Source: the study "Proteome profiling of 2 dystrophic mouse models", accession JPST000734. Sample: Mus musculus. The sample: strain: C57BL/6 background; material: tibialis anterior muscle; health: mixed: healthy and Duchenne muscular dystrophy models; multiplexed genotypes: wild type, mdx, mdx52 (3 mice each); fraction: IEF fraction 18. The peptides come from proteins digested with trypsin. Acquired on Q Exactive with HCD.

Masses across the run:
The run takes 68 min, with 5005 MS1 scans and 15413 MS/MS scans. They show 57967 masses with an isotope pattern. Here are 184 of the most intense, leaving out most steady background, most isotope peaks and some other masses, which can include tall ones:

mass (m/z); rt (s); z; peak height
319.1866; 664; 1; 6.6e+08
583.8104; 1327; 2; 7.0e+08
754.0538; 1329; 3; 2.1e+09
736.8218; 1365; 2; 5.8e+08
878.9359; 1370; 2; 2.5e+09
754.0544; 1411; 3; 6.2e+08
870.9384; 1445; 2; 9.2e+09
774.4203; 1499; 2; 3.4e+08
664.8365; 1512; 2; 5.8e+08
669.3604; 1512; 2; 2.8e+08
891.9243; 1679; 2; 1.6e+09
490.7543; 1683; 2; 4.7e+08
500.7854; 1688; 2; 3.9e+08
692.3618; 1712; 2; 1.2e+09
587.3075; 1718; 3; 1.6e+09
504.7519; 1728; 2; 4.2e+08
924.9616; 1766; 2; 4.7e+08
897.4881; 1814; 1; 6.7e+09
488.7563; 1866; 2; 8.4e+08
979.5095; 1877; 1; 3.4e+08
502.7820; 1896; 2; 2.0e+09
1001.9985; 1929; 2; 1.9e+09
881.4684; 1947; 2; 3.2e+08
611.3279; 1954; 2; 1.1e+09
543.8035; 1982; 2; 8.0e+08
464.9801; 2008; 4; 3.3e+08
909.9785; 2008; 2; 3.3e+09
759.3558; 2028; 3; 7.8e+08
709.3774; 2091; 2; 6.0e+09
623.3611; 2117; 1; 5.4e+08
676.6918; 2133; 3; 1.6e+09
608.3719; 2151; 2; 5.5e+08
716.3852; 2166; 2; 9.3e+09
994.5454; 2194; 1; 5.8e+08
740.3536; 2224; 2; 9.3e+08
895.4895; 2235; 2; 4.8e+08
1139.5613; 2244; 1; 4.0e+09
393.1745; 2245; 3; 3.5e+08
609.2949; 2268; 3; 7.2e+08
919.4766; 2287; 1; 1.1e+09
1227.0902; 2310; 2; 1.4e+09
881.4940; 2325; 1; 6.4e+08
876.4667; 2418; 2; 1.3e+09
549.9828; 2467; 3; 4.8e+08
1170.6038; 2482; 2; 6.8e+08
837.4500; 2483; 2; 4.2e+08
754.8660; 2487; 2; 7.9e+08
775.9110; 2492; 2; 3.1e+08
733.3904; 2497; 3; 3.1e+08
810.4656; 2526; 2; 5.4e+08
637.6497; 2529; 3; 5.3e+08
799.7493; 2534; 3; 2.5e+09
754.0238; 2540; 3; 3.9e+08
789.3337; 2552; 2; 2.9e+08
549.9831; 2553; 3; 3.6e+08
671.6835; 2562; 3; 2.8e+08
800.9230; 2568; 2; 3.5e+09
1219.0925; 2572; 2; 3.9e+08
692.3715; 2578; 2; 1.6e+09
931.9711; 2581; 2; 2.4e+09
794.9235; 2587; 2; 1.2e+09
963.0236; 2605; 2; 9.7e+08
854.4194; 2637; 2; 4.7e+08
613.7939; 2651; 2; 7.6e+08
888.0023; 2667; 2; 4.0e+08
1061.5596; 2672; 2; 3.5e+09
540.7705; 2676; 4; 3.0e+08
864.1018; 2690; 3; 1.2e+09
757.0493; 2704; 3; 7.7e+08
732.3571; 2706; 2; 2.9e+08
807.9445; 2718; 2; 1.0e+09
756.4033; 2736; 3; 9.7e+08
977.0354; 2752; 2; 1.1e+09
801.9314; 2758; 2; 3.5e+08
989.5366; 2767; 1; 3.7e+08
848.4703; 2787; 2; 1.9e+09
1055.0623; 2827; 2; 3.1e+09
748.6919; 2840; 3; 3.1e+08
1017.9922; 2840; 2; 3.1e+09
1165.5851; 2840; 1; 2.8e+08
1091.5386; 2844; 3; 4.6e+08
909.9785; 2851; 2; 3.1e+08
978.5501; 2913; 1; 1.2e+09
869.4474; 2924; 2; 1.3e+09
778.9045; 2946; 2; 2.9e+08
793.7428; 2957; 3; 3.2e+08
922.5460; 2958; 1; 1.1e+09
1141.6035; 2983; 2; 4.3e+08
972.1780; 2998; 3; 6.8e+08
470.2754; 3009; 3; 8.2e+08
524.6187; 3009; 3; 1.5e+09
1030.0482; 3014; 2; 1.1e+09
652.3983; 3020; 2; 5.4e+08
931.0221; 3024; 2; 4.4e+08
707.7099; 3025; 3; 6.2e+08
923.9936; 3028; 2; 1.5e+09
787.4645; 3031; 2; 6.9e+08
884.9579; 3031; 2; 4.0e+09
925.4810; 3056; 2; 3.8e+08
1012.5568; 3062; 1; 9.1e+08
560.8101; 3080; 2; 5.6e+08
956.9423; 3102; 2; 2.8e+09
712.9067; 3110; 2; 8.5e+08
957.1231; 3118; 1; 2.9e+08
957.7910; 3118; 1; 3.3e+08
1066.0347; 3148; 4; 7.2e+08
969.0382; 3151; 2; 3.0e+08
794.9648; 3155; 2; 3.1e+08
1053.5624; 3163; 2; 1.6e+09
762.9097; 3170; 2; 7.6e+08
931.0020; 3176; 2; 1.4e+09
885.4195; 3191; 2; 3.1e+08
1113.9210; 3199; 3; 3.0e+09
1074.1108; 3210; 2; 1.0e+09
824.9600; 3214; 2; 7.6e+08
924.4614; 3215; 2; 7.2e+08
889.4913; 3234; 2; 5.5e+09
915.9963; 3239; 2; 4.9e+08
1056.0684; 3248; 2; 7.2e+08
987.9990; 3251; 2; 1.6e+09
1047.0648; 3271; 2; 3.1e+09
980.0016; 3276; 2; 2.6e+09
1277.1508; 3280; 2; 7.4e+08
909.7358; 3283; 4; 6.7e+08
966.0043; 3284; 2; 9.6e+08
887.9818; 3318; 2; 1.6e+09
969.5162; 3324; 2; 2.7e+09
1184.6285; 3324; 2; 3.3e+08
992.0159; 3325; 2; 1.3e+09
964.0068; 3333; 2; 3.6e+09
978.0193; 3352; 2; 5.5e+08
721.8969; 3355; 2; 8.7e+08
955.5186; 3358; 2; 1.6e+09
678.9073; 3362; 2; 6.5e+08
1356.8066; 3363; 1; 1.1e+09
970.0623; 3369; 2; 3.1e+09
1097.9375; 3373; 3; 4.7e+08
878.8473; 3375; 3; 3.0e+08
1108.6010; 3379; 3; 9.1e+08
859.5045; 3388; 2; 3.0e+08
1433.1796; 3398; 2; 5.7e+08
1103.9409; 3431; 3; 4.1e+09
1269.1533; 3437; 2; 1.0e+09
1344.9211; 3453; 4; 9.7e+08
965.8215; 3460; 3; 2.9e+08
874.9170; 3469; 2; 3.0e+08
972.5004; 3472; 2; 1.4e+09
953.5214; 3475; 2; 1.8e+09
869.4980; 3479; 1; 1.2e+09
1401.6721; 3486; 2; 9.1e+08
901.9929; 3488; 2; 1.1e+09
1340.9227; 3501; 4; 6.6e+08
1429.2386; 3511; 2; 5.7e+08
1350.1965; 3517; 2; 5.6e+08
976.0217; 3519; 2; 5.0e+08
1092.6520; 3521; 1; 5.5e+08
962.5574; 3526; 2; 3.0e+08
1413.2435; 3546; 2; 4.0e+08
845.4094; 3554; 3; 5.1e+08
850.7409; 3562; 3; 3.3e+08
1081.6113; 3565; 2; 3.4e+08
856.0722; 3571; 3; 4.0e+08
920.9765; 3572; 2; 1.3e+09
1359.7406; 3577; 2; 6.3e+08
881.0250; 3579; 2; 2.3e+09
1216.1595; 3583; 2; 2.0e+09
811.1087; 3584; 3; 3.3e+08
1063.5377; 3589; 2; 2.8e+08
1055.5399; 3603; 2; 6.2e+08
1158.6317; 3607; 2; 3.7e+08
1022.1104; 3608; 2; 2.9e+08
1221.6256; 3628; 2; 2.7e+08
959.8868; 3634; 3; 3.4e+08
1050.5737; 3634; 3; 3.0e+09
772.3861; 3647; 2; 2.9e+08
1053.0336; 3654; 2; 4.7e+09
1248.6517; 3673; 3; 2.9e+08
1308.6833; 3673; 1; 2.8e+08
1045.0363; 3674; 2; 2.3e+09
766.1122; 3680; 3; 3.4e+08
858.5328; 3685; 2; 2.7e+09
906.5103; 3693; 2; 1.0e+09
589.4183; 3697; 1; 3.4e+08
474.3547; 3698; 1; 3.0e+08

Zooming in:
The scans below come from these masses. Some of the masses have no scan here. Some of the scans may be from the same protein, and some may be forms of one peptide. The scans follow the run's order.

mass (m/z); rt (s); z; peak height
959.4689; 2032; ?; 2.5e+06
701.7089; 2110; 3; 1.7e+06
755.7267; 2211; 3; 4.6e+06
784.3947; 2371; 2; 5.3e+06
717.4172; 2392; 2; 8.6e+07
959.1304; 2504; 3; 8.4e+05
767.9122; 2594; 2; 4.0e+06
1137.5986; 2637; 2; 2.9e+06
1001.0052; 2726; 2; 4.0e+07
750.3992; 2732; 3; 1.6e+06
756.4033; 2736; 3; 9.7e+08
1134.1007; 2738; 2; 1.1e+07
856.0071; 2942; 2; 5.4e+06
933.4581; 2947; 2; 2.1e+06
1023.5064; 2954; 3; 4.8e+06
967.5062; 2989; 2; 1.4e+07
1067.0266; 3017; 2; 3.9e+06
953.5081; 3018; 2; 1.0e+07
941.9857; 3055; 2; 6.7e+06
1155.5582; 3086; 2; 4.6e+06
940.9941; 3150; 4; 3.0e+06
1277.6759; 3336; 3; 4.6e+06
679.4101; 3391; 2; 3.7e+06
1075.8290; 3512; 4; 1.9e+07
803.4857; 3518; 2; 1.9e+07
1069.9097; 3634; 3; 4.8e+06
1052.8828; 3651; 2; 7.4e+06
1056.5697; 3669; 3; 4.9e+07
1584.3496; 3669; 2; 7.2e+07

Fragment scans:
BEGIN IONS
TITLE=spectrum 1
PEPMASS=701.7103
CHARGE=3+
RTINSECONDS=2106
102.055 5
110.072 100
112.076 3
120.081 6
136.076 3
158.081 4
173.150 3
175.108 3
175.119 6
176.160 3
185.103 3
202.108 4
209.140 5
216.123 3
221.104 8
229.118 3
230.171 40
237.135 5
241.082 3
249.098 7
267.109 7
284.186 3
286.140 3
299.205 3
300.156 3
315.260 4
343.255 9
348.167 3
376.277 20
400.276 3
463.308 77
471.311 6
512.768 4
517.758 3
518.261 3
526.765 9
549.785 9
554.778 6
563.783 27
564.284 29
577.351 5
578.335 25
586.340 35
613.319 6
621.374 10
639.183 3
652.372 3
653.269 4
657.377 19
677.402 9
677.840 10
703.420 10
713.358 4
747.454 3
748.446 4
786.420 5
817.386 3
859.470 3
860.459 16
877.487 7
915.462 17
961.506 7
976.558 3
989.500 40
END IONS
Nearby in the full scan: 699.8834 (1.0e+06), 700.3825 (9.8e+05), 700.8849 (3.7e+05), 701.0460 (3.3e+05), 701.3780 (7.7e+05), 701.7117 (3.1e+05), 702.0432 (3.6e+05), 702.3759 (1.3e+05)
Ions assigned: none made
Call: no confident match

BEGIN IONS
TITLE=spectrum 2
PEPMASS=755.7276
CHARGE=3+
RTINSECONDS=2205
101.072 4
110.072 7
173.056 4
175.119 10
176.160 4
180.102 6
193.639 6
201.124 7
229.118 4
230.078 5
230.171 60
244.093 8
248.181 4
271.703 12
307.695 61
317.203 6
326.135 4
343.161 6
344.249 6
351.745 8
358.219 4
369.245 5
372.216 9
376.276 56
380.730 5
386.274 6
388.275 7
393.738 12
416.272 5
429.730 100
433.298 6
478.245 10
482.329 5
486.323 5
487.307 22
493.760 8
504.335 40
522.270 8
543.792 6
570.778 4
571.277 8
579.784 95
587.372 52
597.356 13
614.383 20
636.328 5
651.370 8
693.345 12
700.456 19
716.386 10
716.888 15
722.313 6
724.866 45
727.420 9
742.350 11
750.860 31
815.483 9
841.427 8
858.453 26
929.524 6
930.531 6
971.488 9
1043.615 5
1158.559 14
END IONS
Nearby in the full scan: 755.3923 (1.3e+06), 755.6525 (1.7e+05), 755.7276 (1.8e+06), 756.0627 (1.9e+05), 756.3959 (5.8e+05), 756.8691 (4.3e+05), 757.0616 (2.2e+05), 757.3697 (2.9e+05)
Ions assigned: 376.276 y1 +K(tmt), 504.335 y2 +Q, 651.370 y3 +M(ox), 386.274 b1 +(tmt)-R, 193.639 b1++, 614.383 b3 +ID, 307.695 b3++, 372.216 b4++ +E, 858.453 b5 +D, 429.730 b5++, 493.760 b6++ +Q, 522.270 b7++ +G, 1158.559 b8 +D, 579.784 b8++, 636.328 b9++ +L, 693.345 b10++ +N, 750.860 b11++ +D, 486.323 y2-H2O, 487.307 y2-NH3, 587.372 y3-CH4SO, 700.456 y4-CH4SO, 815.483 y5-CH4SO, 929.524 y6-CH4SO, 482.329 b2-NH3, 597.356 b3-NH3, 841.427 b5-NH3, 570.778 b8-H2O++, 742.350 b11-NH3++, 173.056 internal-GD, 201.124 internal-ID-CO, 229.118 internal-ID, 230.078 internal-ND, 244.093 internal-DQ, 343.161 internal-DLN, 101.072 imm. Q, 230.171 cleaved tag, 571.277 b8-H2O++ 13C, 930.531 y6-CH4SO 13C
Call: (tmt)-RIDEDQGDLNDLM(ox)QK(tmt) isolated at M+1 99%
From: Myosin XVIIIb (Myo18b, E9PV66)

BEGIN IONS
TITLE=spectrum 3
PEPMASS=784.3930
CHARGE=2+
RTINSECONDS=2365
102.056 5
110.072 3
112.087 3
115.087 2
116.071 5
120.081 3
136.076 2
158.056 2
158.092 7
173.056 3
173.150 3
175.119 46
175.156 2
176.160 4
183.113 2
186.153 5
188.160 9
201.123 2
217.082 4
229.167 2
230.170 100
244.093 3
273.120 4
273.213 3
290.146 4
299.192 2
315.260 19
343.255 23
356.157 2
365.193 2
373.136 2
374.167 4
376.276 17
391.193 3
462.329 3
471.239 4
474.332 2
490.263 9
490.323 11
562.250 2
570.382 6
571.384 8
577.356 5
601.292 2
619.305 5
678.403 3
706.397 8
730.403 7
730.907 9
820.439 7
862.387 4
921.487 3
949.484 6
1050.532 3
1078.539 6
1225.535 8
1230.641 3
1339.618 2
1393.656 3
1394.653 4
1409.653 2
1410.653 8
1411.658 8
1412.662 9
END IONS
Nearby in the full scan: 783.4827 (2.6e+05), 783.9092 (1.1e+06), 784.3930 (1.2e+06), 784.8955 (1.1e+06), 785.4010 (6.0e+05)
Ions assigned: 175.119 y1 +R, 290.146 y2 +D, 391.193 y3 +T, 490.263 y4 +V, 619.305 y5 +E, 862.387 y7 +NE, 1225.535 y10 +FSE, 343.255 b1 +(tmt)-I, 490.323 b2 +F, 577.356 b3 +S, 706.397 b4 +E, 820.439 b5 +N, 949.484 b6 +E, 158.092 y1-NH3, 273.120 y2-NH3, 374.167 y3-NH3, 601.292 y5-H2O, 315.260 a1, 462.329 a2, 678.403 a4, 921.487 a6, 183.113 internal-VT-H2O, 201.123 internal-VT, 217.082 internal-SE, 244.093 internal-EN, 373.136 internal-ENE, 102.056 imm. E, 112.087 imm. R-NH3, 120.081 imm. F, 230.170 cleaved tag
Call: (tmt)-IFSENEEVTDR 99%
From: Sarcoplasmic/endoplasmic reticulum calcium ATPase 1 (Atp2a1, Q8R429)

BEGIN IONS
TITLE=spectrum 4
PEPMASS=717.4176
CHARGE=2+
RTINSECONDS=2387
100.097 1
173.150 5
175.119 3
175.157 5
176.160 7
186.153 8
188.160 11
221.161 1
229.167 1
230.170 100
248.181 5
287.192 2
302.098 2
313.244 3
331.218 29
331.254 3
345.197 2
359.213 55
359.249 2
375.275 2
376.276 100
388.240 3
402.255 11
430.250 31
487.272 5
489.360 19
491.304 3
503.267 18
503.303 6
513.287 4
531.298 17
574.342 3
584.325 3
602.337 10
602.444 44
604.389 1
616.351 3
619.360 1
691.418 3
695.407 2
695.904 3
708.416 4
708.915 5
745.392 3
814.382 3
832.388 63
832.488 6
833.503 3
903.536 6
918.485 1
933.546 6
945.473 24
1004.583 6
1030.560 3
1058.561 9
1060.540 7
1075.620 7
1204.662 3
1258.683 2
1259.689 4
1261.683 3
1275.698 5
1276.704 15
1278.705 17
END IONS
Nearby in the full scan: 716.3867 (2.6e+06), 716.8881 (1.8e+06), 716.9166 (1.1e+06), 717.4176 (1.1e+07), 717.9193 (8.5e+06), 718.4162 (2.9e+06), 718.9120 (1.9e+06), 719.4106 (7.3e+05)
Ions assigned: 376.276 y1 +K(tmt), 489.360 y2 +I, 602.444 y3 +L, 903.536 y6 +ADD, 1004.583 y7 +T, 1075.620 y8 +A, 359.213 b1 +(tmt)-E, 430.250 b2 +A, 531.298 b3 +T, 602.337 b4 +A, 832.388 b6 +DD, 945.473 b7 +L, 1058.561 b8 +I, 359.249 y1-NH3, 513.287 b3-H2O, 584.325 b4-H2O, 814.382 b6-H2O, 331.218 a1, 402.255 a2, 503.303 a3, 574.342 a4, 1030.560 a8, 708.416 prec-H2O++, 302.098 internal-ADD, 230.170 cleaved tag, 708.915 prec-H2O++ 13C
Call: (tmt)-EATADDLIK(tmt) 99%
From: DNA damage-binding protein 1 (Ddb1, Q3U1J4)

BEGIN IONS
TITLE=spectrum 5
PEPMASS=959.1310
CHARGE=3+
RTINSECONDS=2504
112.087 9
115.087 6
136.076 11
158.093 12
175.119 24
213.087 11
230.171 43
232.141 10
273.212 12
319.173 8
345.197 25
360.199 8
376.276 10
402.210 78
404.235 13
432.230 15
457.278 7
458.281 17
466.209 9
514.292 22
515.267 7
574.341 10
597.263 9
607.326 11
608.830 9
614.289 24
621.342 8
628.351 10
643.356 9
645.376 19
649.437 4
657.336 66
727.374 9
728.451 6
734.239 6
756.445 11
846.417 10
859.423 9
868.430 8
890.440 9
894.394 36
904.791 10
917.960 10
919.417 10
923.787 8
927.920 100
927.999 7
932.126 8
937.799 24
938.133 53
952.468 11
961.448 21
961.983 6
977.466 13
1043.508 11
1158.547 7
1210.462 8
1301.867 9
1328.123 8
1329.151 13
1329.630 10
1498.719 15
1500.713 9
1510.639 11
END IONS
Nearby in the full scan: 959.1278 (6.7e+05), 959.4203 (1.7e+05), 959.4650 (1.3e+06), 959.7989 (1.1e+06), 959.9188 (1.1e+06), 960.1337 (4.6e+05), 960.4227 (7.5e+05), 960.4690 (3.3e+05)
Ions assigned: 175.119 y1 +R, 232.141 y2 +G, 319.173 y3 +S, 466.209 y4 +M(ox), 458.281 b1 +(tmt)-K(succ), 643.356 b3 +AN, 756.445 b4 +I, 514.292 b6++ +RD, 657.336 b9++ +NGD, 868.430 b13++, 917.960 b14++ +V, 158.093 y1-NH3, 402.210 y4-CH4SO, 614.289 y6-CH4SO, 727.374 y7-CH4SO, 890.440 y8-CH4SO, 977.466 y9-CH4SO, 1498.719 y14-CH4SO, 859.423 b13-H2O++, 952.468 b15-H2O++, 728.451 a4, 937.799 prec-CH4SO+++, 112.087 imm. R-NH3, 136.076 imm. Y, 230.171 cleaved tag, 938.133 prec-CH4SO+++ 13C
Call: (tmt)-K(succ)ANIRDNGDGTYTVSYLPDM(ox)SGR 90%
From: Filamin-C (Flnc, Q8VHX6)

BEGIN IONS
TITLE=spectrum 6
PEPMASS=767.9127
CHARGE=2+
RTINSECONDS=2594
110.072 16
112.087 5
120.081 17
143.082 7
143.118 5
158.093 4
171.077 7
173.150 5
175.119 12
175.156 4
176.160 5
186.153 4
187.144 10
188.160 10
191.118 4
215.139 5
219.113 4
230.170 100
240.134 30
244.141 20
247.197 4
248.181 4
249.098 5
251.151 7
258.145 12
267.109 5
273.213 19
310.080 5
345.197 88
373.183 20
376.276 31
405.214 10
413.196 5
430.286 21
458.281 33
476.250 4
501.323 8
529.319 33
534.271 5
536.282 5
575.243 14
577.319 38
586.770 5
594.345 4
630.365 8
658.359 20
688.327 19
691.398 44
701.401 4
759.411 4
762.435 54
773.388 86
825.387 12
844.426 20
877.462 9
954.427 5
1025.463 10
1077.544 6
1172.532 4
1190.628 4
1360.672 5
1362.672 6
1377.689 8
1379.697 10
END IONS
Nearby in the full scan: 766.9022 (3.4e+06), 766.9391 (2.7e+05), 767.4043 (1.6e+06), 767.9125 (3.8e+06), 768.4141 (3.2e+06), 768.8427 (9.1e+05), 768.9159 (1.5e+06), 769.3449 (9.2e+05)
Ions assigned: 376.276 y1 +K(tmt), 594.345 y2 +W(diox), 691.398 y3 +P, 762.435 y4 +A, 877.462 y5 +D, 1077.544 y7 +AE, 1190.628 y8 +L, 345.197 b1 +(tmt)-D, 458.281 b2 +L, 529.319 b3 +A, 658.359 b4 +E, 773.388 b5 +D, 844.426 b6 +A, 577.319 y2-NH3, 430.286 a2, 501.323 a3, 630.365 a4, 230.170 cleaved tag
Call: (tmt)-DLAEDAPW(diox)K(tmt) 90%
From: Filamin-C (Flnc, Q8VHX6) (or a close relative)

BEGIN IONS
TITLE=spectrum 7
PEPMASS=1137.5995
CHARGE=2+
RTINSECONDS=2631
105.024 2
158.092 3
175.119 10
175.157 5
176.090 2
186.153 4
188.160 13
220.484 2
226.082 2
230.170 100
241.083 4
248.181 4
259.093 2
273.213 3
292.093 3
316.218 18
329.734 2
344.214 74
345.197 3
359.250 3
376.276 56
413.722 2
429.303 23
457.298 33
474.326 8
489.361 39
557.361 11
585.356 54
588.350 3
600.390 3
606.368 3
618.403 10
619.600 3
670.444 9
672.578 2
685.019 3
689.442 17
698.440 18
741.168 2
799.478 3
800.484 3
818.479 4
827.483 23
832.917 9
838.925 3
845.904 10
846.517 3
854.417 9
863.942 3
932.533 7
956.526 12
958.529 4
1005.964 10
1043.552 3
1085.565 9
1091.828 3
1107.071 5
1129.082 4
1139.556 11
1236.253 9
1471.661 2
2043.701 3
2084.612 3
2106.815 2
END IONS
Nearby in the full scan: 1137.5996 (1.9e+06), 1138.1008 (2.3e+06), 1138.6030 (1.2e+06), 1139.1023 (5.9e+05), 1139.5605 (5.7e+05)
Ions assigned: 376.276 y1 +K(tmt), 489.361 y2 +L, 618.403 y3 +E, 689.442 y4 +A, 818.479 y5 +E, 932.533 y6 +N, 344.214 b1 +(tmt)-N, 457.298 b2 +L, 585.356 b3 +Q, 698.440 b4 +L, 827.483 b5 +E, 956.526 b6 +E, 1085.565 b7 +E, 359.250 y1-NH3, 600.390 y3-H2O, 1043.552 y7-NH3, 316.218 a1, 429.303 a2, 557.361 a3, 670.444 a4, 1129.082 prec-NH3++, 241.083 internal-EE-H2O, 259.093 internal-EE, 230.170 cleaved tag
Call: (tmt)-NLQLEEEEQNEAELK(tmt) 99%
From: NEDD8 ultimate buster 1 (Nub1, P54729)

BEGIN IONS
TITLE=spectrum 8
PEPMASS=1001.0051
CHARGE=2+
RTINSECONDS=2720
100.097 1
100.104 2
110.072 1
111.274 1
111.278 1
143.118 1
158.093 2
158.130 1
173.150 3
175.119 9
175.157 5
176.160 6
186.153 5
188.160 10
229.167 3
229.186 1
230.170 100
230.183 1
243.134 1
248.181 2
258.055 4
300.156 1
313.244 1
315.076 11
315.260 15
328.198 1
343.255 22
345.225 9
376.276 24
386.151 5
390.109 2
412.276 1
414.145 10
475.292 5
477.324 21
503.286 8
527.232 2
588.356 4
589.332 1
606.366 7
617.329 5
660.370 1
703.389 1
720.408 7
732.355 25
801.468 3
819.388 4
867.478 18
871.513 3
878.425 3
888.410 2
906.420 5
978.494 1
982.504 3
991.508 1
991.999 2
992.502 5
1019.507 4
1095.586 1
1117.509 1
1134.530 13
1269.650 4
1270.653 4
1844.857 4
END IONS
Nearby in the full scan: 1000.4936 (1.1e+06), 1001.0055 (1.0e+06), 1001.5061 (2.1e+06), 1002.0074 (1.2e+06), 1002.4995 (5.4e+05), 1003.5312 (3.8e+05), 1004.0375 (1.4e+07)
Ions assigned: 376.276 y1 +K(tmt), 477.324 y2 +T, 606.366 y3 +E, 720.408 y4 +N, 867.478 y5 +F, 982.504 y6 +D, 1095.586 y7 +L, 1269.650 y9 +SS, 343.255 b1 +(tmt)-L, 503.286 b2 +C(cam), 617.329 b3 +N, 732.355 b4 +D, 819.388 b5 +S, 906.420 b6 +S, 1019.507 b7 +L, 1134.530 b8 +D, 588.356 y3-H2O, 703.389 y4-NH3, 888.410 b6-H2O, 1117.509 b8-NH3, 315.260 a1, 475.292 a2, 589.332 a3, 878.425 a6, 991.508 a7, 991.999 prec-H2O++, 390.109 internal-C(cam)ND, 230.170 cleaved tag, 992.502 prec-H2O++ 13C, 1270.653 y9 13C
Call: (tmt)-LC(cam)NDSSLDFNETK(tmt) 99%
From: Sarcoplasmic/endoplasmic reticulum calcium ATPase 1 (Atp2a1, Q8R429)

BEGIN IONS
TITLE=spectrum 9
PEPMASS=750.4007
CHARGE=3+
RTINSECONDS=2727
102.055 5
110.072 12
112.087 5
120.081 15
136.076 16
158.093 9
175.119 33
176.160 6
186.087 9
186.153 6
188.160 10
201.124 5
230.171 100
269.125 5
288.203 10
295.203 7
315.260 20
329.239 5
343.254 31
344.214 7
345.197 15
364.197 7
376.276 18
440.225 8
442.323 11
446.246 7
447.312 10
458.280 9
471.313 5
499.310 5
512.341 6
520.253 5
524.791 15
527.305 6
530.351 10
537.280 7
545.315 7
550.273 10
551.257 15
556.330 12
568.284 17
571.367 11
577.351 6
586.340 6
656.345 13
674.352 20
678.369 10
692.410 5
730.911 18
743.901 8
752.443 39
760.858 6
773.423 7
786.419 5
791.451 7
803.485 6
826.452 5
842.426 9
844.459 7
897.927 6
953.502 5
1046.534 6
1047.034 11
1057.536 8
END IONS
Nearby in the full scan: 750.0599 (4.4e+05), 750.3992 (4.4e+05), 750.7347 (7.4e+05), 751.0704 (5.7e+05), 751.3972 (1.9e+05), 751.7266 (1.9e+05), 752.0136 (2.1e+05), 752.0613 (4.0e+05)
Ions assigned: 175.119 y1 +R, 537.280 y4 +NTF, 524.791 y7++ +K(tmt)GD(-h2o), 345.197 b1 +(tmt)-D, 446.246 b2 +T, 545.315 b3 +V, 674.352 b4 +E, 773.423 b5 +V, 844.459 b6 +A, 158.093 y1-NH3, 520.253 y4-NH3, 527.305 b3-H2O, 656.345 b4-H2O, 826.452 b6-H2O, 102.055 imm. E, 112.087 imm. R-NH3, 120.081 imm. F, 230.171 cleaved tag
Call: (tmt)-DTVEVALEDK(tmt)GD(-h2o)NTFR 85%
From: Filamin-C (Flnc, Q8VHX6)

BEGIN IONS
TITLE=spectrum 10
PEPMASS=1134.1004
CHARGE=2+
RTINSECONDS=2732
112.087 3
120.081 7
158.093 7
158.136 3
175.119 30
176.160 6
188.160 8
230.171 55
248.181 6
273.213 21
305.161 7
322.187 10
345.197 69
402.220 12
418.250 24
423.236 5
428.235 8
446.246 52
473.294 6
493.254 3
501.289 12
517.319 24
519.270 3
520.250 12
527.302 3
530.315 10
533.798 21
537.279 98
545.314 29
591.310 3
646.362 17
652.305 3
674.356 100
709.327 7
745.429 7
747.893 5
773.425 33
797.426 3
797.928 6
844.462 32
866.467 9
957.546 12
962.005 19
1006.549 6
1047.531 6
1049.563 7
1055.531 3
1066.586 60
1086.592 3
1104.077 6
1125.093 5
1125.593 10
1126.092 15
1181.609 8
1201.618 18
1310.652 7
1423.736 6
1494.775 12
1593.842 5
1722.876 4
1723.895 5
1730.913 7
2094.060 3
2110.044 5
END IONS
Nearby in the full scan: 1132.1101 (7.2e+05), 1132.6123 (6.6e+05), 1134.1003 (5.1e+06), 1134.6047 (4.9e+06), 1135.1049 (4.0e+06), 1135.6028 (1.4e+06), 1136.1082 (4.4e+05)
Against scan 9, the neutral mass is about 18.01 Da heavier. Shared peaks include that scan's b1, b2, b3, b4, b5, b6, y1 and y4.
Ions assigned: 175.119 y1 +R, 322.187 y2 +F, 423.236 y3 +T, 537.279 y4 +N, 652.305 y5 +D, 709.327 y6 +G, 1066.586 y7 +K(tmt), 1181.609 y8 +D, 591.310 y8++, 1310.652 y9 +E, 1423.736 y10 +L, 1494.775 y11 +A, 747.893 y11++, 1593.842 y12 +V, 797.426 y12++, 1722.876 y13 +E, 962.005 y15++ +TV, 345.197 b1 +(tmt)-D, 446.246 b2 +T, 545.314 b3 +V, 674.356 b4 +E, 773.425 b5 +V, 844.462 b6 +A, 957.546 b7 +L, 1086.592 b8 +E, 1201.618 b9 +D, 1730.913 b12 +K(tmt)GD, 158.093 y1-NH3, 305.161 y2-NH3, 519.270 y4-H2O, 520.250 y4-NH3, 1049.563 y7-NH3, 428.235 b2-H2O, 527.302 b3-H2O, 418.250 a2, 517.319 a3, 646.362 a4, 745.429 a5, 1125.093 prec-H2O++, 1125.593 prec-NH3++, 473.294 internal-DK(tmt), 530.315 internal-DK(tmt)G, 112.087 imm. R-NH3, 120.081 imm. F, 230.171 cleaved tag, 1126.092 prec-NH3++ 13C
Call: (tmt)-DTVEVALEDK(tmt)GDNTFR 99%
From: Filamin-C (Flnc, Q8VHX6)

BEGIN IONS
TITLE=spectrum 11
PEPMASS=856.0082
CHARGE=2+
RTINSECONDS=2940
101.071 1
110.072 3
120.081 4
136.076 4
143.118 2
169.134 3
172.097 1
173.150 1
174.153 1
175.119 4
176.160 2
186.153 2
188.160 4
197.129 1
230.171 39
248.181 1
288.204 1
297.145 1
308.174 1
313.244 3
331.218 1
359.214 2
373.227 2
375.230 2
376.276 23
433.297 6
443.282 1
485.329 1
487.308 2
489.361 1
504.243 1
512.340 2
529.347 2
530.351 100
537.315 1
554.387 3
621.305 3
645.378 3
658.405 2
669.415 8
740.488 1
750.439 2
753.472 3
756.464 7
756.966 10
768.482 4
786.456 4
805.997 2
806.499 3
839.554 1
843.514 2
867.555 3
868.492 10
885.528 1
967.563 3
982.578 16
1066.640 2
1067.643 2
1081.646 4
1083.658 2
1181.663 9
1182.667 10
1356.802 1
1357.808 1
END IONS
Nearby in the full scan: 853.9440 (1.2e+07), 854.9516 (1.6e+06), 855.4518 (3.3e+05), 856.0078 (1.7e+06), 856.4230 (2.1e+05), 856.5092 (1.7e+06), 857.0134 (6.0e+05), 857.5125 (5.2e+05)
Ions assigned: 376.276 y1 +K(tmt), 433.297 y2 +G, 530.351 y3 +P, 645.378 y4 +D, 843.514 y6 +VV, 753.472 b4, 868.492 b5 +D, 967.563 b6 +V, 1066.640 b7 +V, 1181.663 b8 +D, 512.340 y3-H2O, 169.134 internal-PV-CO, 197.129 internal-PV, 230.171 cleaved tag, 1067.643 b7 13C, 1182.667 b8 13C
Call: (tmt)-VPVK(succ)DVVDPGK(tmt) 90%
From: Filamin-C (Flnc, Q8VHX6)

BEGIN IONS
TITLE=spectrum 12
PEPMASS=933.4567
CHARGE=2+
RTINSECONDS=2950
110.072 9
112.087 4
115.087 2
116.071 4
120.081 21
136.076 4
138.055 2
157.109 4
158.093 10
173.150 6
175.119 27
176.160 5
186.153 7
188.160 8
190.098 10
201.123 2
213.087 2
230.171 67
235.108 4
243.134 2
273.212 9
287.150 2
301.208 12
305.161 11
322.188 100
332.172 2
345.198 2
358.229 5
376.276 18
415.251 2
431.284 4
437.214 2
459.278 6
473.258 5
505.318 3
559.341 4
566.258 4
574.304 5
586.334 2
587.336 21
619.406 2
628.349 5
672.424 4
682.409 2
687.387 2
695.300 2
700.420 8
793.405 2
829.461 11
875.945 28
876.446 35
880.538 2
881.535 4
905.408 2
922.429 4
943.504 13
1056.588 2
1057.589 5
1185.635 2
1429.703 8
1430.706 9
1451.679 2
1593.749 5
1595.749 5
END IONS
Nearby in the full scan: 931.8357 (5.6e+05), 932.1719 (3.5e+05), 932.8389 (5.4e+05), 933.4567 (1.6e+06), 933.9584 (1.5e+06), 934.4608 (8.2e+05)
Ions assigned: 437.214 y3 +FRD, 301.208 b1 +(tmt)-A, 358.229 b2 +G, 459.278 b3 +T, 587.336 b4 +Q, 700.420 b5 +I, 829.461 b6 +E, 943.504 b7 +N, 1056.588 b8 +I, 1185.635 b9 +E, 1429.703 b11 +ED, 905.408 y7-H2O, 682.409 b5-H2O, 273.212 a1, 431.284 a3, 559.341 a4, 672.424 a5, 112.087 imm. R-NH3, 120.081 imm. F, 230.171 cleaved tag, 1430.706 b11 13C
Call: (tmt)-AGTQIENIEEDFRD 98%
From: Alpha-actinin-1 (Actn1, Q7TPR4)

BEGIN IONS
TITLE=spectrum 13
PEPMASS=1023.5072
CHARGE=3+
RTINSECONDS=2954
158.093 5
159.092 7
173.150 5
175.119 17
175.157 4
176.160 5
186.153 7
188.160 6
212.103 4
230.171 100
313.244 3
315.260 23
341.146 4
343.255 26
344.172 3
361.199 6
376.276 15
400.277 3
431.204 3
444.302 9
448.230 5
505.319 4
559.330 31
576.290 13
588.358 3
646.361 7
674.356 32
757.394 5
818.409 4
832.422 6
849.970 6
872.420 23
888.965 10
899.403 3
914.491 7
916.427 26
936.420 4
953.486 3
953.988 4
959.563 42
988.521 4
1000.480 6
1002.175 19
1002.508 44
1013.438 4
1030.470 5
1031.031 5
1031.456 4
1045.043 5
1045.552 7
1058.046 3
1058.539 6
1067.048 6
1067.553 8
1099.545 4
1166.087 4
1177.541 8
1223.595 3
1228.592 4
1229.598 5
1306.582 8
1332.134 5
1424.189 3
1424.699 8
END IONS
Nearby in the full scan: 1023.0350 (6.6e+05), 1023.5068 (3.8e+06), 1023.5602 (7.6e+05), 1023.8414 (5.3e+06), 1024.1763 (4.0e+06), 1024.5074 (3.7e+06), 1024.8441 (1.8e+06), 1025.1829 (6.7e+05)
Ions assigned: 175.119 y1 +R, 361.199 y2 +W, 448.230 y3 +S, 576.290 y4 +Q, 916.427 y7 +PNE, 1030.470 y8 +N, 1177.541 y9 +F, 1306.582 y10 +E, 832.422 y11++ +K(tmt), 888.965 y12++ +L, 953.486 y13++ +E, 1067.048 y15++ +QV, 343.255 b1 +(tmt)-I, 444.302 b2 +T, 559.330 b3 +D, 674.356 b4 +D, 936.420 b6 +M(ox)D, 158.093 y1-NH3, 344.172 y2-NH3, 431.204 y3-NH3, 899.403 y7-NH3, 1013.438 y8-NH3, 1058.046 y15-H2O++, 1058.539 y15-NH3++, 757.394 b5-CH4SO, 872.420 b6-CH4SO, 1000.480 b7-CH4SO, 1099.545 b8-CH4SO, 1228.592 b9-CH4SO, 315.260 a1, 646.361 a4, 1002.175 prec-CH4SO+++, 212.103 internal-NP, 341.146 internal-PNE, 159.092 imm. W, 230.171 cleaved tag, 953.988 y13++ 13C, 1002.508 prec-CH4SO+++ 13C, 1067.553 y15++ 13C, 1229.598 b9-CH4SO 13C
Call: (tmt)-ITDDM(ox)DQVELK(tmt)EFNPNEQSWR 99%
From: DnaJ homolog subfamily A member 4 (Dnaja4, Q9JMC3)

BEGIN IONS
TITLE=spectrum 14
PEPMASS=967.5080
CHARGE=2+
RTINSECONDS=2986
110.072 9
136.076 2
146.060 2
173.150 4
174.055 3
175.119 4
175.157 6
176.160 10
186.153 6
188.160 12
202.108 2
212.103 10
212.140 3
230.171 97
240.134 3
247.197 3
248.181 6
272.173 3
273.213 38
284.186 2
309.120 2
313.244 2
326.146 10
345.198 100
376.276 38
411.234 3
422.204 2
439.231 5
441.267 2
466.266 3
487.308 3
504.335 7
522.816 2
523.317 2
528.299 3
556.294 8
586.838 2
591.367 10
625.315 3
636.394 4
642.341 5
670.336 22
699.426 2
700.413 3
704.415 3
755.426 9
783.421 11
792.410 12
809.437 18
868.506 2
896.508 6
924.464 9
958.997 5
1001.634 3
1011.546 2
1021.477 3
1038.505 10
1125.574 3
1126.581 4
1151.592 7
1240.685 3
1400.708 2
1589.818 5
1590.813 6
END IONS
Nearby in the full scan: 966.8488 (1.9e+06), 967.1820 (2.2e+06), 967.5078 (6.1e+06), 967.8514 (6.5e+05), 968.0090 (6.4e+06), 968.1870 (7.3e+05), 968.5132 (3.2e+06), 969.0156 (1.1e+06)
Ions assigned: 376.276 y1 +K(tmt), 504.335 y2 +Q, 591.367 y3 +S, 809.437 y4 +W(diox), 924.464 y5 +D, 1038.505 y6 +N, 1151.592 y7 +L, 1589.818 y11, 345.198 b1 +(tmt)-D, 556.294 b3 +PN, 670.336 b4 +N, 783.421 b5 +L, 896.508 b6 +L, 1125.574 b8 +ND, 487.308 y2-NH3, 792.410 y4-NH3, 1021.477 y6-NH3, 528.299 a3, 642.341 a4, 755.426 a5, 868.506 a6, 958.997 prec-NH3++, 212.103 internal-PN, 326.146 internal-PNN, 439.231 internal-PNNL, 230.171 cleaved tag, 1126.581 b8 13C, 1590.813 y11 13C
Call: (tmt)-DPNNLLNDW(diox)SQK(tmt) 90%
From: 26S proteasome non-ATPase regulatory subunit 12 (Psmd12, Q9D8W5)

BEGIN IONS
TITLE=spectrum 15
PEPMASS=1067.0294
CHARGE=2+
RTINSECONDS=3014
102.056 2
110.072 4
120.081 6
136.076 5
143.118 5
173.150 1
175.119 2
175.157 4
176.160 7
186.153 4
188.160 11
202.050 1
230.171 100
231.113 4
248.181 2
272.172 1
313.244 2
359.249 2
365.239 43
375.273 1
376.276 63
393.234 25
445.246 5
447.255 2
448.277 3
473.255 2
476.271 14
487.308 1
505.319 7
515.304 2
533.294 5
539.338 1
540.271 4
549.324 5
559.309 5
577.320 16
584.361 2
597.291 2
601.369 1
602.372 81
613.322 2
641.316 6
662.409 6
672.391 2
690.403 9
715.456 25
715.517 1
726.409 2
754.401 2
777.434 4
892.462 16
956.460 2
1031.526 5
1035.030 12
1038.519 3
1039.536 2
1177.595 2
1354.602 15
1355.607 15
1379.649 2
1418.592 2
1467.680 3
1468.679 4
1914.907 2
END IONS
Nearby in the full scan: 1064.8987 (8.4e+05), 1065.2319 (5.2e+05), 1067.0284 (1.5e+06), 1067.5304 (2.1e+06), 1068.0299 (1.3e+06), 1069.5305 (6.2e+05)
Ions assigned: 376.276 y1 +K(tmt), 505.319 y2 +E, 602.372 y3 +P, 715.456 y4 +I, 1177.595 y7 +EW(diox)D, 1379.649 y9 +SD, 393.234 b1 +(tmt)-Y, 540.271 b2 +M(ox), 641.316 b3 +T, 754.401 b4 +I, 956.460 b6 +SD, 1418.592 b9 +EW(diox)D, 359.249 y1-NH3, 487.308 y2-H2O, 584.361 y3-H2O, 1031.526 y6-NH3, 476.271 b2-CH4SO, 577.320 b3-CH4SO, 690.403 b4-CH4SO, 777.434 b5-CH4SO, 892.462 b6-CH4SO, 1354.602 b9-CH4SO, 1467.680 b10-CH4SO, 365.239 a1, 613.322 a3, 726.409 a4, 1035.030 prec-CH4SO++, 102.056 imm. E, 136.076 imm. Y, 230.171 cleaved tag, 1355.607 b9-CH4SO 13C, 1468.679 b10-CH4SO 13C
Call: (tmt)-YM(ox)TISDEW(diox)DIPEK(tmt) 85%
From: Eukaryotic translation initiation factor 3 subunit B (Eif3b, Q8JZQ9)

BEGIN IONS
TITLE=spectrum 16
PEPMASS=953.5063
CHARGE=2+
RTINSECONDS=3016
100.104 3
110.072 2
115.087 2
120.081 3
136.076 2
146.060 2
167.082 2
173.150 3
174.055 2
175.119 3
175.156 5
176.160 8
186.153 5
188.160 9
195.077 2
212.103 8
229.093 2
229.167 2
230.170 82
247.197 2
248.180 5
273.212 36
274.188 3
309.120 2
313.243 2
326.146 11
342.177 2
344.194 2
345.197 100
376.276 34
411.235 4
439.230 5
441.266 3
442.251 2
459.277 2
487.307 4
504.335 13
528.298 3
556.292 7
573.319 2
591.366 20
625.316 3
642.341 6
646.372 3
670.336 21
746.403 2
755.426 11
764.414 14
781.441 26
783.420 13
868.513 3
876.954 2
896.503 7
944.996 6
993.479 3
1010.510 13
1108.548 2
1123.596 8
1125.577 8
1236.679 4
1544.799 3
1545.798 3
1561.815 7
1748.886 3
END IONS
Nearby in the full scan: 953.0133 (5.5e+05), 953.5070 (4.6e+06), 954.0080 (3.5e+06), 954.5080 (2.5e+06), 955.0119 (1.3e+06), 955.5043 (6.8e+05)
Compared with scan 14, this peptide measures about 28.00 Da lighter. Shared peaks include scan 14's b3, b4, b5, b6, b8, y1, y2 and y3. Moved by the same mass: scan 14's y4 to 781.441, y6 to 1010.510, y7 to 1123.596, y11 to 1561.815.
Ions assigned: 376.276 y1 +K(tmt), 504.335 y2 +Q, 591.366 y3 +S, 781.441 y4 +W(kyn), 1010.510 y6 +ND, 1123.596 y7 +L, 1236.679 y8 +L, 1561.815 y11 +PNN, 345.197 b1 +(tmt)-D, 442.251 b2 +P, 556.292 b3 +N, 670.336 b4 +N, 783.420 b5 +L, 896.503 b6 +L, 1125.577 b8 +ND, 487.307 y2-NH3, 764.414 y4-NH3, 993.479 y6-NH3, 1544.799 y11-NH3, 1108.548 b8-NH3, 528.298 a3, 642.341 a4, 755.426 a5, 868.513 a6, 944.996 prec-NH3++, 212.103 internal-PN, 229.093 internal-NN, 326.146 internal-PNN, 342.177 internal-NNL, 439.230 internal-PNNL, 230.170 cleaved tag, 1545.798 y11-NH3 13C
Call: (tmt)-DPNNLLNDW(kyn)SQK(tmt) 90%
From: 26S proteasome non-ATPase regulatory subunit 12 (Psmd12, Q9D8W5)

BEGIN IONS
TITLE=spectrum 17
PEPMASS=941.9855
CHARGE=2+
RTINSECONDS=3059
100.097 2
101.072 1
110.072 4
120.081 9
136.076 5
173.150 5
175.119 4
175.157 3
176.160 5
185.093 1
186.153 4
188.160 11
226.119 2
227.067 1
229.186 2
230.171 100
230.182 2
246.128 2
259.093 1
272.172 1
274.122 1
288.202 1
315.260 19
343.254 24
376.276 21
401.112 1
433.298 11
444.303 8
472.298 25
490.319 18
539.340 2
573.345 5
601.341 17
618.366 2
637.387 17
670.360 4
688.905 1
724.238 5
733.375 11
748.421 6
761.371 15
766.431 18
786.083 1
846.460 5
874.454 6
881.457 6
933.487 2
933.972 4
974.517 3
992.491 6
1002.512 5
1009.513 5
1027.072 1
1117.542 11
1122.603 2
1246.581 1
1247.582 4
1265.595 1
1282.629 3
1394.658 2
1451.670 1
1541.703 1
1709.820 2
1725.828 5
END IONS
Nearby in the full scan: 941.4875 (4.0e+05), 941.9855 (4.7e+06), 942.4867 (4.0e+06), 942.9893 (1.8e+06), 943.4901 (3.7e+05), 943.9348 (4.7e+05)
Ions assigned: 376.276 y1 +K(tmt), 433.298 y2 +G, 490.319 y3 +G, 637.387 y4 +F, 766.431 y5 +E, 881.457 y6 +D, 1009.513 y7 +Q, 1122.603 y8 +I, 1282.629 y9 +C(cam), 343.254 b1 +(tmt)-L, 472.298 b2 +E, 601.341 b3 +E, 761.371 b4 +C(cam), 874.454 b5 +I, 1002.512 b6 +Q, 1117.542 b7 +D, 1246.581 b8 +E, 748.421 y5-H2O, 992.491 y7-NH3, 1265.595 y9-NH3, 1394.658 y10-NH3, 315.260 a1, 444.303 a2, 573.345 a3, 733.375 a4, 846.460 a5, 974.517 a6, 246.128 internal-C(cam)I-CO, 259.093 internal-EE, 274.122 internal-C(cam)I, 101.072 imm. Q, 120.081 imm. F, 230.171 cleaved tag
Call: (tmt)-LEEC(cam)IQDEFGGK(tmt) 99%
From: Regulator of microtubule dynamics protein 2 (Rmdn2, Q8BSE0)

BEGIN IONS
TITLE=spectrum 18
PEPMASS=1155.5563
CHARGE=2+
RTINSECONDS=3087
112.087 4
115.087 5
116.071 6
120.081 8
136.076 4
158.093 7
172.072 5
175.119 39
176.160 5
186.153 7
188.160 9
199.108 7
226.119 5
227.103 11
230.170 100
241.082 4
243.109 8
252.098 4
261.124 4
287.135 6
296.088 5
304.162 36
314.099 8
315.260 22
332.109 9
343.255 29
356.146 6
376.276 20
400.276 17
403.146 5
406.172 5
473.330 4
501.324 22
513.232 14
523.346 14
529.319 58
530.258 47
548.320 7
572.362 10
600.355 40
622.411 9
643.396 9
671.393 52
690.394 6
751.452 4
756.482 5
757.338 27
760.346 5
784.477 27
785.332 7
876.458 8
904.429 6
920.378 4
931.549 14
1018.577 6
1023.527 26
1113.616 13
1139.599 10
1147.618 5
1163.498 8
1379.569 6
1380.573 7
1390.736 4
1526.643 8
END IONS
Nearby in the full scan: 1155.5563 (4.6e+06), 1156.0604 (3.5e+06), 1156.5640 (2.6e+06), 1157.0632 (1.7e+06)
Ions assigned: 175.119 y1 +R, 304.162 y2 +E, 530.258 y4 +PE, 760.346 y6 +TE, 920.378 y7 +C(cam), 1163.498 y10 +SGV, 1379.569 y12 +SE, 1526.643 y13 +F, 343.255 b1 +(tmt)-L, 400.276 b2 +G, 529.319 b3 +E, 600.355 b4 +A, 671.393 b5 +A, 784.477 b6 +L, 931.549 b7 +F, 1018.577 b8 +S, 1147.618 b9 +E, 1390.736 b12 +SGV, 158.093 y1-NH3, 287.135 y2-NH3, 513.232 y4-NH3, 315.260 a1, 501.324 a3, 572.362 a4, 643.396 a5, 756.482 a6, 199.108 internal-EP-CO, 227.103 internal-EP, 356.146 internal-EPE, 112.087 imm. R-NH3, 120.081 imm. F, 230.170 cleaved tag, 1380.573 y12 13C
Call: (tmt)-LGEAALFSESGVC(cam)TEPEER 99%
From: AP2 associated kinase 1 (Aak1, A0A571BEI2)

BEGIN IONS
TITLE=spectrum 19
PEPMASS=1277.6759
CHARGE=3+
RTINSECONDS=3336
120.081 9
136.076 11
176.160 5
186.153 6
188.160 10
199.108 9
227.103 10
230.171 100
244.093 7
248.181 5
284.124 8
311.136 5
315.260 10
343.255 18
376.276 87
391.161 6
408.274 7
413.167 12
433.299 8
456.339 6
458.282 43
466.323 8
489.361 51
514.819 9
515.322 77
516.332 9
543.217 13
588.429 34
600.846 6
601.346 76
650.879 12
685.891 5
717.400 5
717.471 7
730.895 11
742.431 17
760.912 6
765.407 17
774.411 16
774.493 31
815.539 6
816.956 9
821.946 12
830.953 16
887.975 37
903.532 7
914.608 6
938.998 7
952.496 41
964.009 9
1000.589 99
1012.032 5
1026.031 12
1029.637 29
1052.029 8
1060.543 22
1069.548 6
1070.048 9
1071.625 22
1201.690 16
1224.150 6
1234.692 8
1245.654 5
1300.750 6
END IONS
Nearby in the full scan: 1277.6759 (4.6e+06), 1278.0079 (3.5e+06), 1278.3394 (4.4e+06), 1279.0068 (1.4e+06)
Ions assigned: 376.276 y1 +K(tmt), 489.361 y2 +L, 588.429 y3 +V, 717.471 y4 +E, 774.493 y5 +G, 903.532 y6 +E, 1000.589 y7 +P, 1071.625 y8 +A, 1234.692 y9 +Y, 343.255 b1 +(tmt)-I, 458.282 b2 +D, 815.539 b3 +K(tmt), 408.274 b3++, 914.608 b4 +V, 1029.637 b5 +D, 515.322 b5++, 1201.690 b7 +GD, 601.346 b7++, 1300.750 b8 +V, 650.879 b8++, 730.895 b9++ +C(cam), 774.411 b10++ +S, 830.953 b11++ +L, 887.975 b12++ +N, 952.496 b13++ +E, 1026.031 b14++ +F, 1069.548 b15++ +S, 765.407 b10-H2O++, 821.946 b11-H2O++, 1060.543 b15-H2O++, 315.260 a1, 199.108 internal-PE-CO, 227.103 internal-PE, 244.093 internal-NE, 284.124 internal-PEG, 391.161 internal-NEF, 413.167 internal-PEGE, 120.081 imm. F, 136.076 imm. Y, 230.171 cleaved tag, 1070.048 b15++ 13C
Call: (tmt)-IDK(tmt)VDGDVC(cam)SLNEFSITGSTYAPEGEVLK(tmt) 99%
From: Sarcoplasmic/endoplasmic reticulum calcium ATPase 1 (Atp2a1, Q8R429)

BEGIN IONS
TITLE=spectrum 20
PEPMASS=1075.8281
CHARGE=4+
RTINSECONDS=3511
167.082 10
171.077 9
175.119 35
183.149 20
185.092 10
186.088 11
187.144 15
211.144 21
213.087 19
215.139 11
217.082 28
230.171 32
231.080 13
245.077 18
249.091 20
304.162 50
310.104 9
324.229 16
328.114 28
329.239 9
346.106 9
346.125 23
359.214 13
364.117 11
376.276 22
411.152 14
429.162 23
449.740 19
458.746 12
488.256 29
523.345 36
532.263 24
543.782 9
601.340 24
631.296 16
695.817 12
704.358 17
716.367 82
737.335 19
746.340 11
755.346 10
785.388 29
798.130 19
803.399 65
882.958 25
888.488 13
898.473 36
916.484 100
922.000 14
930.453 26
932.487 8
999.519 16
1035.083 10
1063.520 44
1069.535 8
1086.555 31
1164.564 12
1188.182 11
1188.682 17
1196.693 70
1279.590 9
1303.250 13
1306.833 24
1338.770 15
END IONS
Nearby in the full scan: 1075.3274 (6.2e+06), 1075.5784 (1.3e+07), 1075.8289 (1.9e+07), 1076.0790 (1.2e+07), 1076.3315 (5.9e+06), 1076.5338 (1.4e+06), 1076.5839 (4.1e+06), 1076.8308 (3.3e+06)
Ions assigned: 175.119 y1 +R, 304.162 y2 +E, 704.358 y6, 930.453 y8 +PE, 1086.555 y9 +R, 543.782 y9++, 922.000 y14++, 1035.083 y16++ +IL, 1196.693 y19++ +PIL, 798.130 y19+++, 1303.250 y21++ +NV, 1338.770 y22++ +A, 359.214 b1 +(tmt)-E, 488.256 b2 +E, 601.340 b3 +L, 716.367 b4 +D, 803.399 b5 +S, 916.484 b6 +L, 1063.520 b7 +M(ox), 1164.564 b8 +T, 1279.590 b9 +D, 1069.535 y9-NH3, 1188.182 y19-NH3++, 785.388 b5-H2O, 898.473 b6-H2O, 999.519 b7-CH4SO, 888.488 a6, 183.149 internal-PI-CO, 186.088 internal-AN, 187.144 internal-TI-CO, 211.144 internal-PI, 215.139 internal-TI, 217.082 internal-TD, 231.080 internal-M(ox)T-H2O, 245.077 internal-DE, 249.091 internal-M(ox)T, 324.229 internal-PIL, 328.114 internal-TDE-H2O, 346.106 internal-M(ox)TD-H2O, 346.125 internal-TDE, 364.117 internal-M(ox)TD, 230.171 cleaved tag, 1188.682 y19-NH3++ 13C
Call: (tmt)-EELDSLM(ox)TDETIANVPILILGNK(tmt)IDRPEAISEER isolated at M+2 98%
From: Small COPII coat GTPase SAR1B (Sar1b, Q9CQC9)

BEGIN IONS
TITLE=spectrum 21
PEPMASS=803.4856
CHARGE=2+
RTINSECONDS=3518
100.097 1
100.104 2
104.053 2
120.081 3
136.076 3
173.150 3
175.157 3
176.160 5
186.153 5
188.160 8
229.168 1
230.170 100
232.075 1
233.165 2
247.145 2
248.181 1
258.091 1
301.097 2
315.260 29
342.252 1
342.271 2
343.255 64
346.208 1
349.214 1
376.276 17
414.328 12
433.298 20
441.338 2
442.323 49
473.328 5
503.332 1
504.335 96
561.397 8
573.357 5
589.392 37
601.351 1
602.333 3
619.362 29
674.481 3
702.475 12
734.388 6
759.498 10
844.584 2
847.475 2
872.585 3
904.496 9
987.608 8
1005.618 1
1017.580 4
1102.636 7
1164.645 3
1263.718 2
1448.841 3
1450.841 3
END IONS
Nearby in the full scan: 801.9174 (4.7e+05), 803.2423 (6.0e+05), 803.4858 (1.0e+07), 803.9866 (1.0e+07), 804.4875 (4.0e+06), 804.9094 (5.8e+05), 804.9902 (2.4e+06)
Ions assigned: 376.276 y1 +K(tmt), 433.298 y2 +G, 504.335 y3 +A, 619.362 y4 +N(deam), 734.388 y5 +D, 847.475 y6 +L, 904.496 y7 +G, 1017.580 y8 +L, 1164.645 y9 +F, 1263.718 y10 +V, 343.255 b1 +(tmt)-L, 442.323 b2 +V, 589.392 b3 +F, 702.475 b4 +L, 759.498 b5 +G, 872.585 b6 +L, 987.608 b7 +D, 1102.636 b8 +N(deam), 601.351 y4-H2O, 602.333 y4-NH3, 315.260 a1, 414.328 a2, 561.397 a3, 674.481 a4, 844.584 a6, 247.145 internal-VF, 120.081 imm. F, 230.170 cleaved tag
Call: (tmt)-LVFLGLDN(deam)AGK(tmt) 99%
From: Small COPII coat GTPase SAR1B (Sar1b, Q9CQC9) (or a close relative)

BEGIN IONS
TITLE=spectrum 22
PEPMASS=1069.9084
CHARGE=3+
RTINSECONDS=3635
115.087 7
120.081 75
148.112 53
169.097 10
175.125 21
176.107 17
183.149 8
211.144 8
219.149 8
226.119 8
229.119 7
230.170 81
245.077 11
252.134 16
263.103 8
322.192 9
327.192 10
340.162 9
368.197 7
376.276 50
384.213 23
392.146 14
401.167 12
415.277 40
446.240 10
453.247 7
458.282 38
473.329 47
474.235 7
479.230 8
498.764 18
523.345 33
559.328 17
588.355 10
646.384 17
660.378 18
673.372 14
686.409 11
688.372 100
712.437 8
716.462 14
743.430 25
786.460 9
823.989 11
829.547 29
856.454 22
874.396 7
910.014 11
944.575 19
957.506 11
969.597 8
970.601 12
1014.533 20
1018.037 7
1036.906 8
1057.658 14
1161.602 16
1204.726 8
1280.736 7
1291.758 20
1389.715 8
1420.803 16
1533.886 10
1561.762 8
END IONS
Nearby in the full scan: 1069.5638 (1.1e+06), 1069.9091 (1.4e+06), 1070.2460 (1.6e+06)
Ions assigned: 376.276 y1 +K(tmt), 473.329 y2 +P, 716.462 y4 +SR, 829.547 y5 +I, 415.277 y5++, 944.575 y6 +D, 1057.658 y7 +L, 1204.726 y8 +F, 1291.758 y9 +S, 646.384 y9++, 1420.803 y10 +E, 1533.886 y11 +I, 823.989 y12++ +L, 910.014 y14++ +GD, 458.282 b1 +(tmt)-K(succ), 559.328 b2 +T, 688.372 b3 +E, 957.506 b6 +PAT, 1014.533 b7 +G, 1161.602 b8 +F, 1389.715 b10 +ID, 1561.762 b12 +GD, 384.213 b4-H2O++, 498.764 b7-H2O++, 660.378 a3, 169.097 internal-PA, 229.119 internal-ID, 401.167 internal-IDGD, 474.235 internal-PATGF, 120.081 imm. F, 230.170 cleaved tag
Call: (tmt)-K(succ)TEPATGFIDGDLIESFLDISRPK(tmt) 90%
From: DNA damage-binding protein 1 (Ddb1, Q3U1J4)

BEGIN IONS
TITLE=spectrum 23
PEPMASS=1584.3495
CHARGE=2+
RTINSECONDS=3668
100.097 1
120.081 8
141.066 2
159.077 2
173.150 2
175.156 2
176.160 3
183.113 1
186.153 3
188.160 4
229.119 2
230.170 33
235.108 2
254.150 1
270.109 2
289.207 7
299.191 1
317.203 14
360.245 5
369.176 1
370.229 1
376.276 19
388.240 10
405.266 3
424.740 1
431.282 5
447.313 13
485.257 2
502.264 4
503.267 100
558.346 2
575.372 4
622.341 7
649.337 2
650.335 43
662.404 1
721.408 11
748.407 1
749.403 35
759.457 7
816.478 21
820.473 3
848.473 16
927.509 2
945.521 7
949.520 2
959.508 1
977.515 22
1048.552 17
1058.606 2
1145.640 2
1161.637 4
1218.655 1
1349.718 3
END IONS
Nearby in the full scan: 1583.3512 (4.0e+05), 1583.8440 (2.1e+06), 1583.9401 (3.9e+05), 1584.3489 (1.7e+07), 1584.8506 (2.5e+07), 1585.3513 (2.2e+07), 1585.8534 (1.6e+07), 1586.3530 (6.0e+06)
Ions assigned: 376.276 y1 +K(tmt), 447.313 y2 +A, 575.372 y3 +Q, 662.404 y4 +S, 759.457 y5 +P, 816.478 y6 +G, 945.521 y7 +E, 1058.606 y8 +I, 1145.640 y9 +S, 1349.718 y11 +GF, 317.203 b1 +(tmt)-S, 388.240 b2 +A, 503.267 b3 +D, 650.335 b4 +F, 749.403 b5 +V, 848.473 b6 +V, 977.515 b7 +E, 1048.552 b8 +A, 1161.637 b9 +I, 1218.655 b10 +G, 558.346 y3-NH3, 927.509 y7-H2O, 370.229 b2-H2O, 485.257 b3-H2O, 959.508 b7-H2O, 289.207 a1, 360.245 a2, 622.341 a4, 721.408 a5, 820.473 a6, 949.520 a7, 141.066 internal-GT-H2O, 159.077 internal-GT, 229.119 internal-VE, 235.108 internal-FS, 120.081 imm. F, 230.170 cleaved tag
Call: (tmt)-SADFVVEAIGTEVGTLGFSIEGPSQAK(tmt) 99%
From: Filamin-C (Flnc, Q8VHX6)

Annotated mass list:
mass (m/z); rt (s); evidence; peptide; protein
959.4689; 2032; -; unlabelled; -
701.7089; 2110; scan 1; unlabelled; -
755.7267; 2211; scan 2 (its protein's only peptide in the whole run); (tmt)-RIDEDQGDLNDLM(ox)QK(tmt) isolated at M+1; Myo18b (rests on one peptide)
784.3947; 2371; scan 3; (tmt)-IFSENEEVTDR; Atp2a1
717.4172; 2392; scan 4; (tmt)-EATADDLIK(tmt); Ddb1
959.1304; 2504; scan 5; (tmt)-K(succ)ANIRDNGDGTYTVSYLPDM(ox)SGR; Flnc
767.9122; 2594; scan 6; (tmt)-DLAEDAPW(diox)K(tmt); Flnc (or a close relative)
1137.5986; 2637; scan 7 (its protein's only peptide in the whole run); (tmt)-NLQLEEEEQNEAELK(tmt); Nub1 (rests on one peptide)
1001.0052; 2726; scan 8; (tmt)-LC(cam)NDSSLDFNETK(tmt); Atp2a1
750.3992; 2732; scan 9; (tmt)-DTVEVALEDK(tmt)GD(-h2o)NTFR; Flnc
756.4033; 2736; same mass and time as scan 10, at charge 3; (tmt)-DTVEVALEDK(tmt)GDNTFR; Flnc
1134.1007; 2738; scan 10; (tmt)-DTVEVALEDK(tmt)GDNTFR; Flnc
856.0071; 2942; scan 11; (tmt)-VPVK(succ)DVVDPGK(tmt); Flnc
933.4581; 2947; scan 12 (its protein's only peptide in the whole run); (tmt)-AGTQIENIEEDFRD; Actn1 (rests on one peptide)
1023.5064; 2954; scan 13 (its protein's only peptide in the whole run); (tmt)-ITDDM(ox)DQVELK(tmt)EFNPNEQSWR; Dnaja4 (rests on one peptide)
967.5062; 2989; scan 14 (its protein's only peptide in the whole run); (tmt)-DPNNLLNDW(diox)SQK(tmt); Psmd12 (rests on one peptide)
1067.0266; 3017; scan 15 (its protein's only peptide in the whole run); (tmt)-YM(ox)TISDEW(diox)DIPEK(tmt); Eif3b (rests on one peptide)
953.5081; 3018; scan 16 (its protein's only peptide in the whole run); (tmt)-DPNNLLNDW(kyn)SQK(tmt); Psmd12 (rests on one peptide)
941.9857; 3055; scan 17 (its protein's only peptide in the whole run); (tmt)-LEEC(cam)IQDEFGGK(tmt); Rmdn2 (rests on one peptide)
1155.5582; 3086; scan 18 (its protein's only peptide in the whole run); (tmt)-LGEAALFSESGVC(cam)TEPEER; Aak1 (rests on one peptide)
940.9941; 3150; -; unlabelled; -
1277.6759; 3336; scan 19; (tmt)-IDK(tmt)VDGDVC(cam)SLNEFSITGSTYAPEGEVLK(tmt); Atp2a1
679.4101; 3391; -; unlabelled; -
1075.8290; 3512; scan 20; (tmt)-EELDSLM(ox)TDETIANVPILILGNK(tmt)IDRPEAISEER isolated at M+2; Sar1b
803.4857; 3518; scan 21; (tmt)-LVFLGLDN(deam)AGK(tmt); Sar1b (or a close relative)
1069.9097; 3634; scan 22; (tmt)-K(succ)TEPATGFIDGDLIESFLDISRPK(tmt); Ddb1
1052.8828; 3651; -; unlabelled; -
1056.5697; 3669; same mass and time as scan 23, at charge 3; (tmt)-SADFVVEAIGTEVGTLGFSIEGPSQAK(tmt); Flnc
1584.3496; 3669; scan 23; (tmt)-SADFVVEAIGTEVGTLGFSIEGPSQAK(tmt); Flnc

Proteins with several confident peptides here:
- Scans 3, 8 and 19: 3 peptides of Sarcoplasmic/endoplasmic reticulum calcium ATPase 1 (Atp2a1, Q8R429). These scans cover residues 369-397, 419-431 and 641-651 of its 994 residues.
- Scans 4 and 22: 2 peptides of DNA damage-binding protein 1 (Ddb1, Q3U1J4). These scans cover residues 1081-1104 and 1123-1131 of its 1140 residues.
- Scans 5, 6, 9, 10, 11 and 23: 5 peptides of Filamin-C (Flnc, Q8VHX6). These scans cover residues 28-36, 423-438, 590-616, 1436-1446 and 1588-1610 of its 2726 residues. 1 of the peptides could also come from a close relative.
- Scans 20 and 21: 2 peptides of Small COPII coat GTPase SAR1B (Sar1b, Q9CQC9). These scans cover residues 28-38 and 113-146 of its 198 residues. 1 of the peptides could also come from a close relative.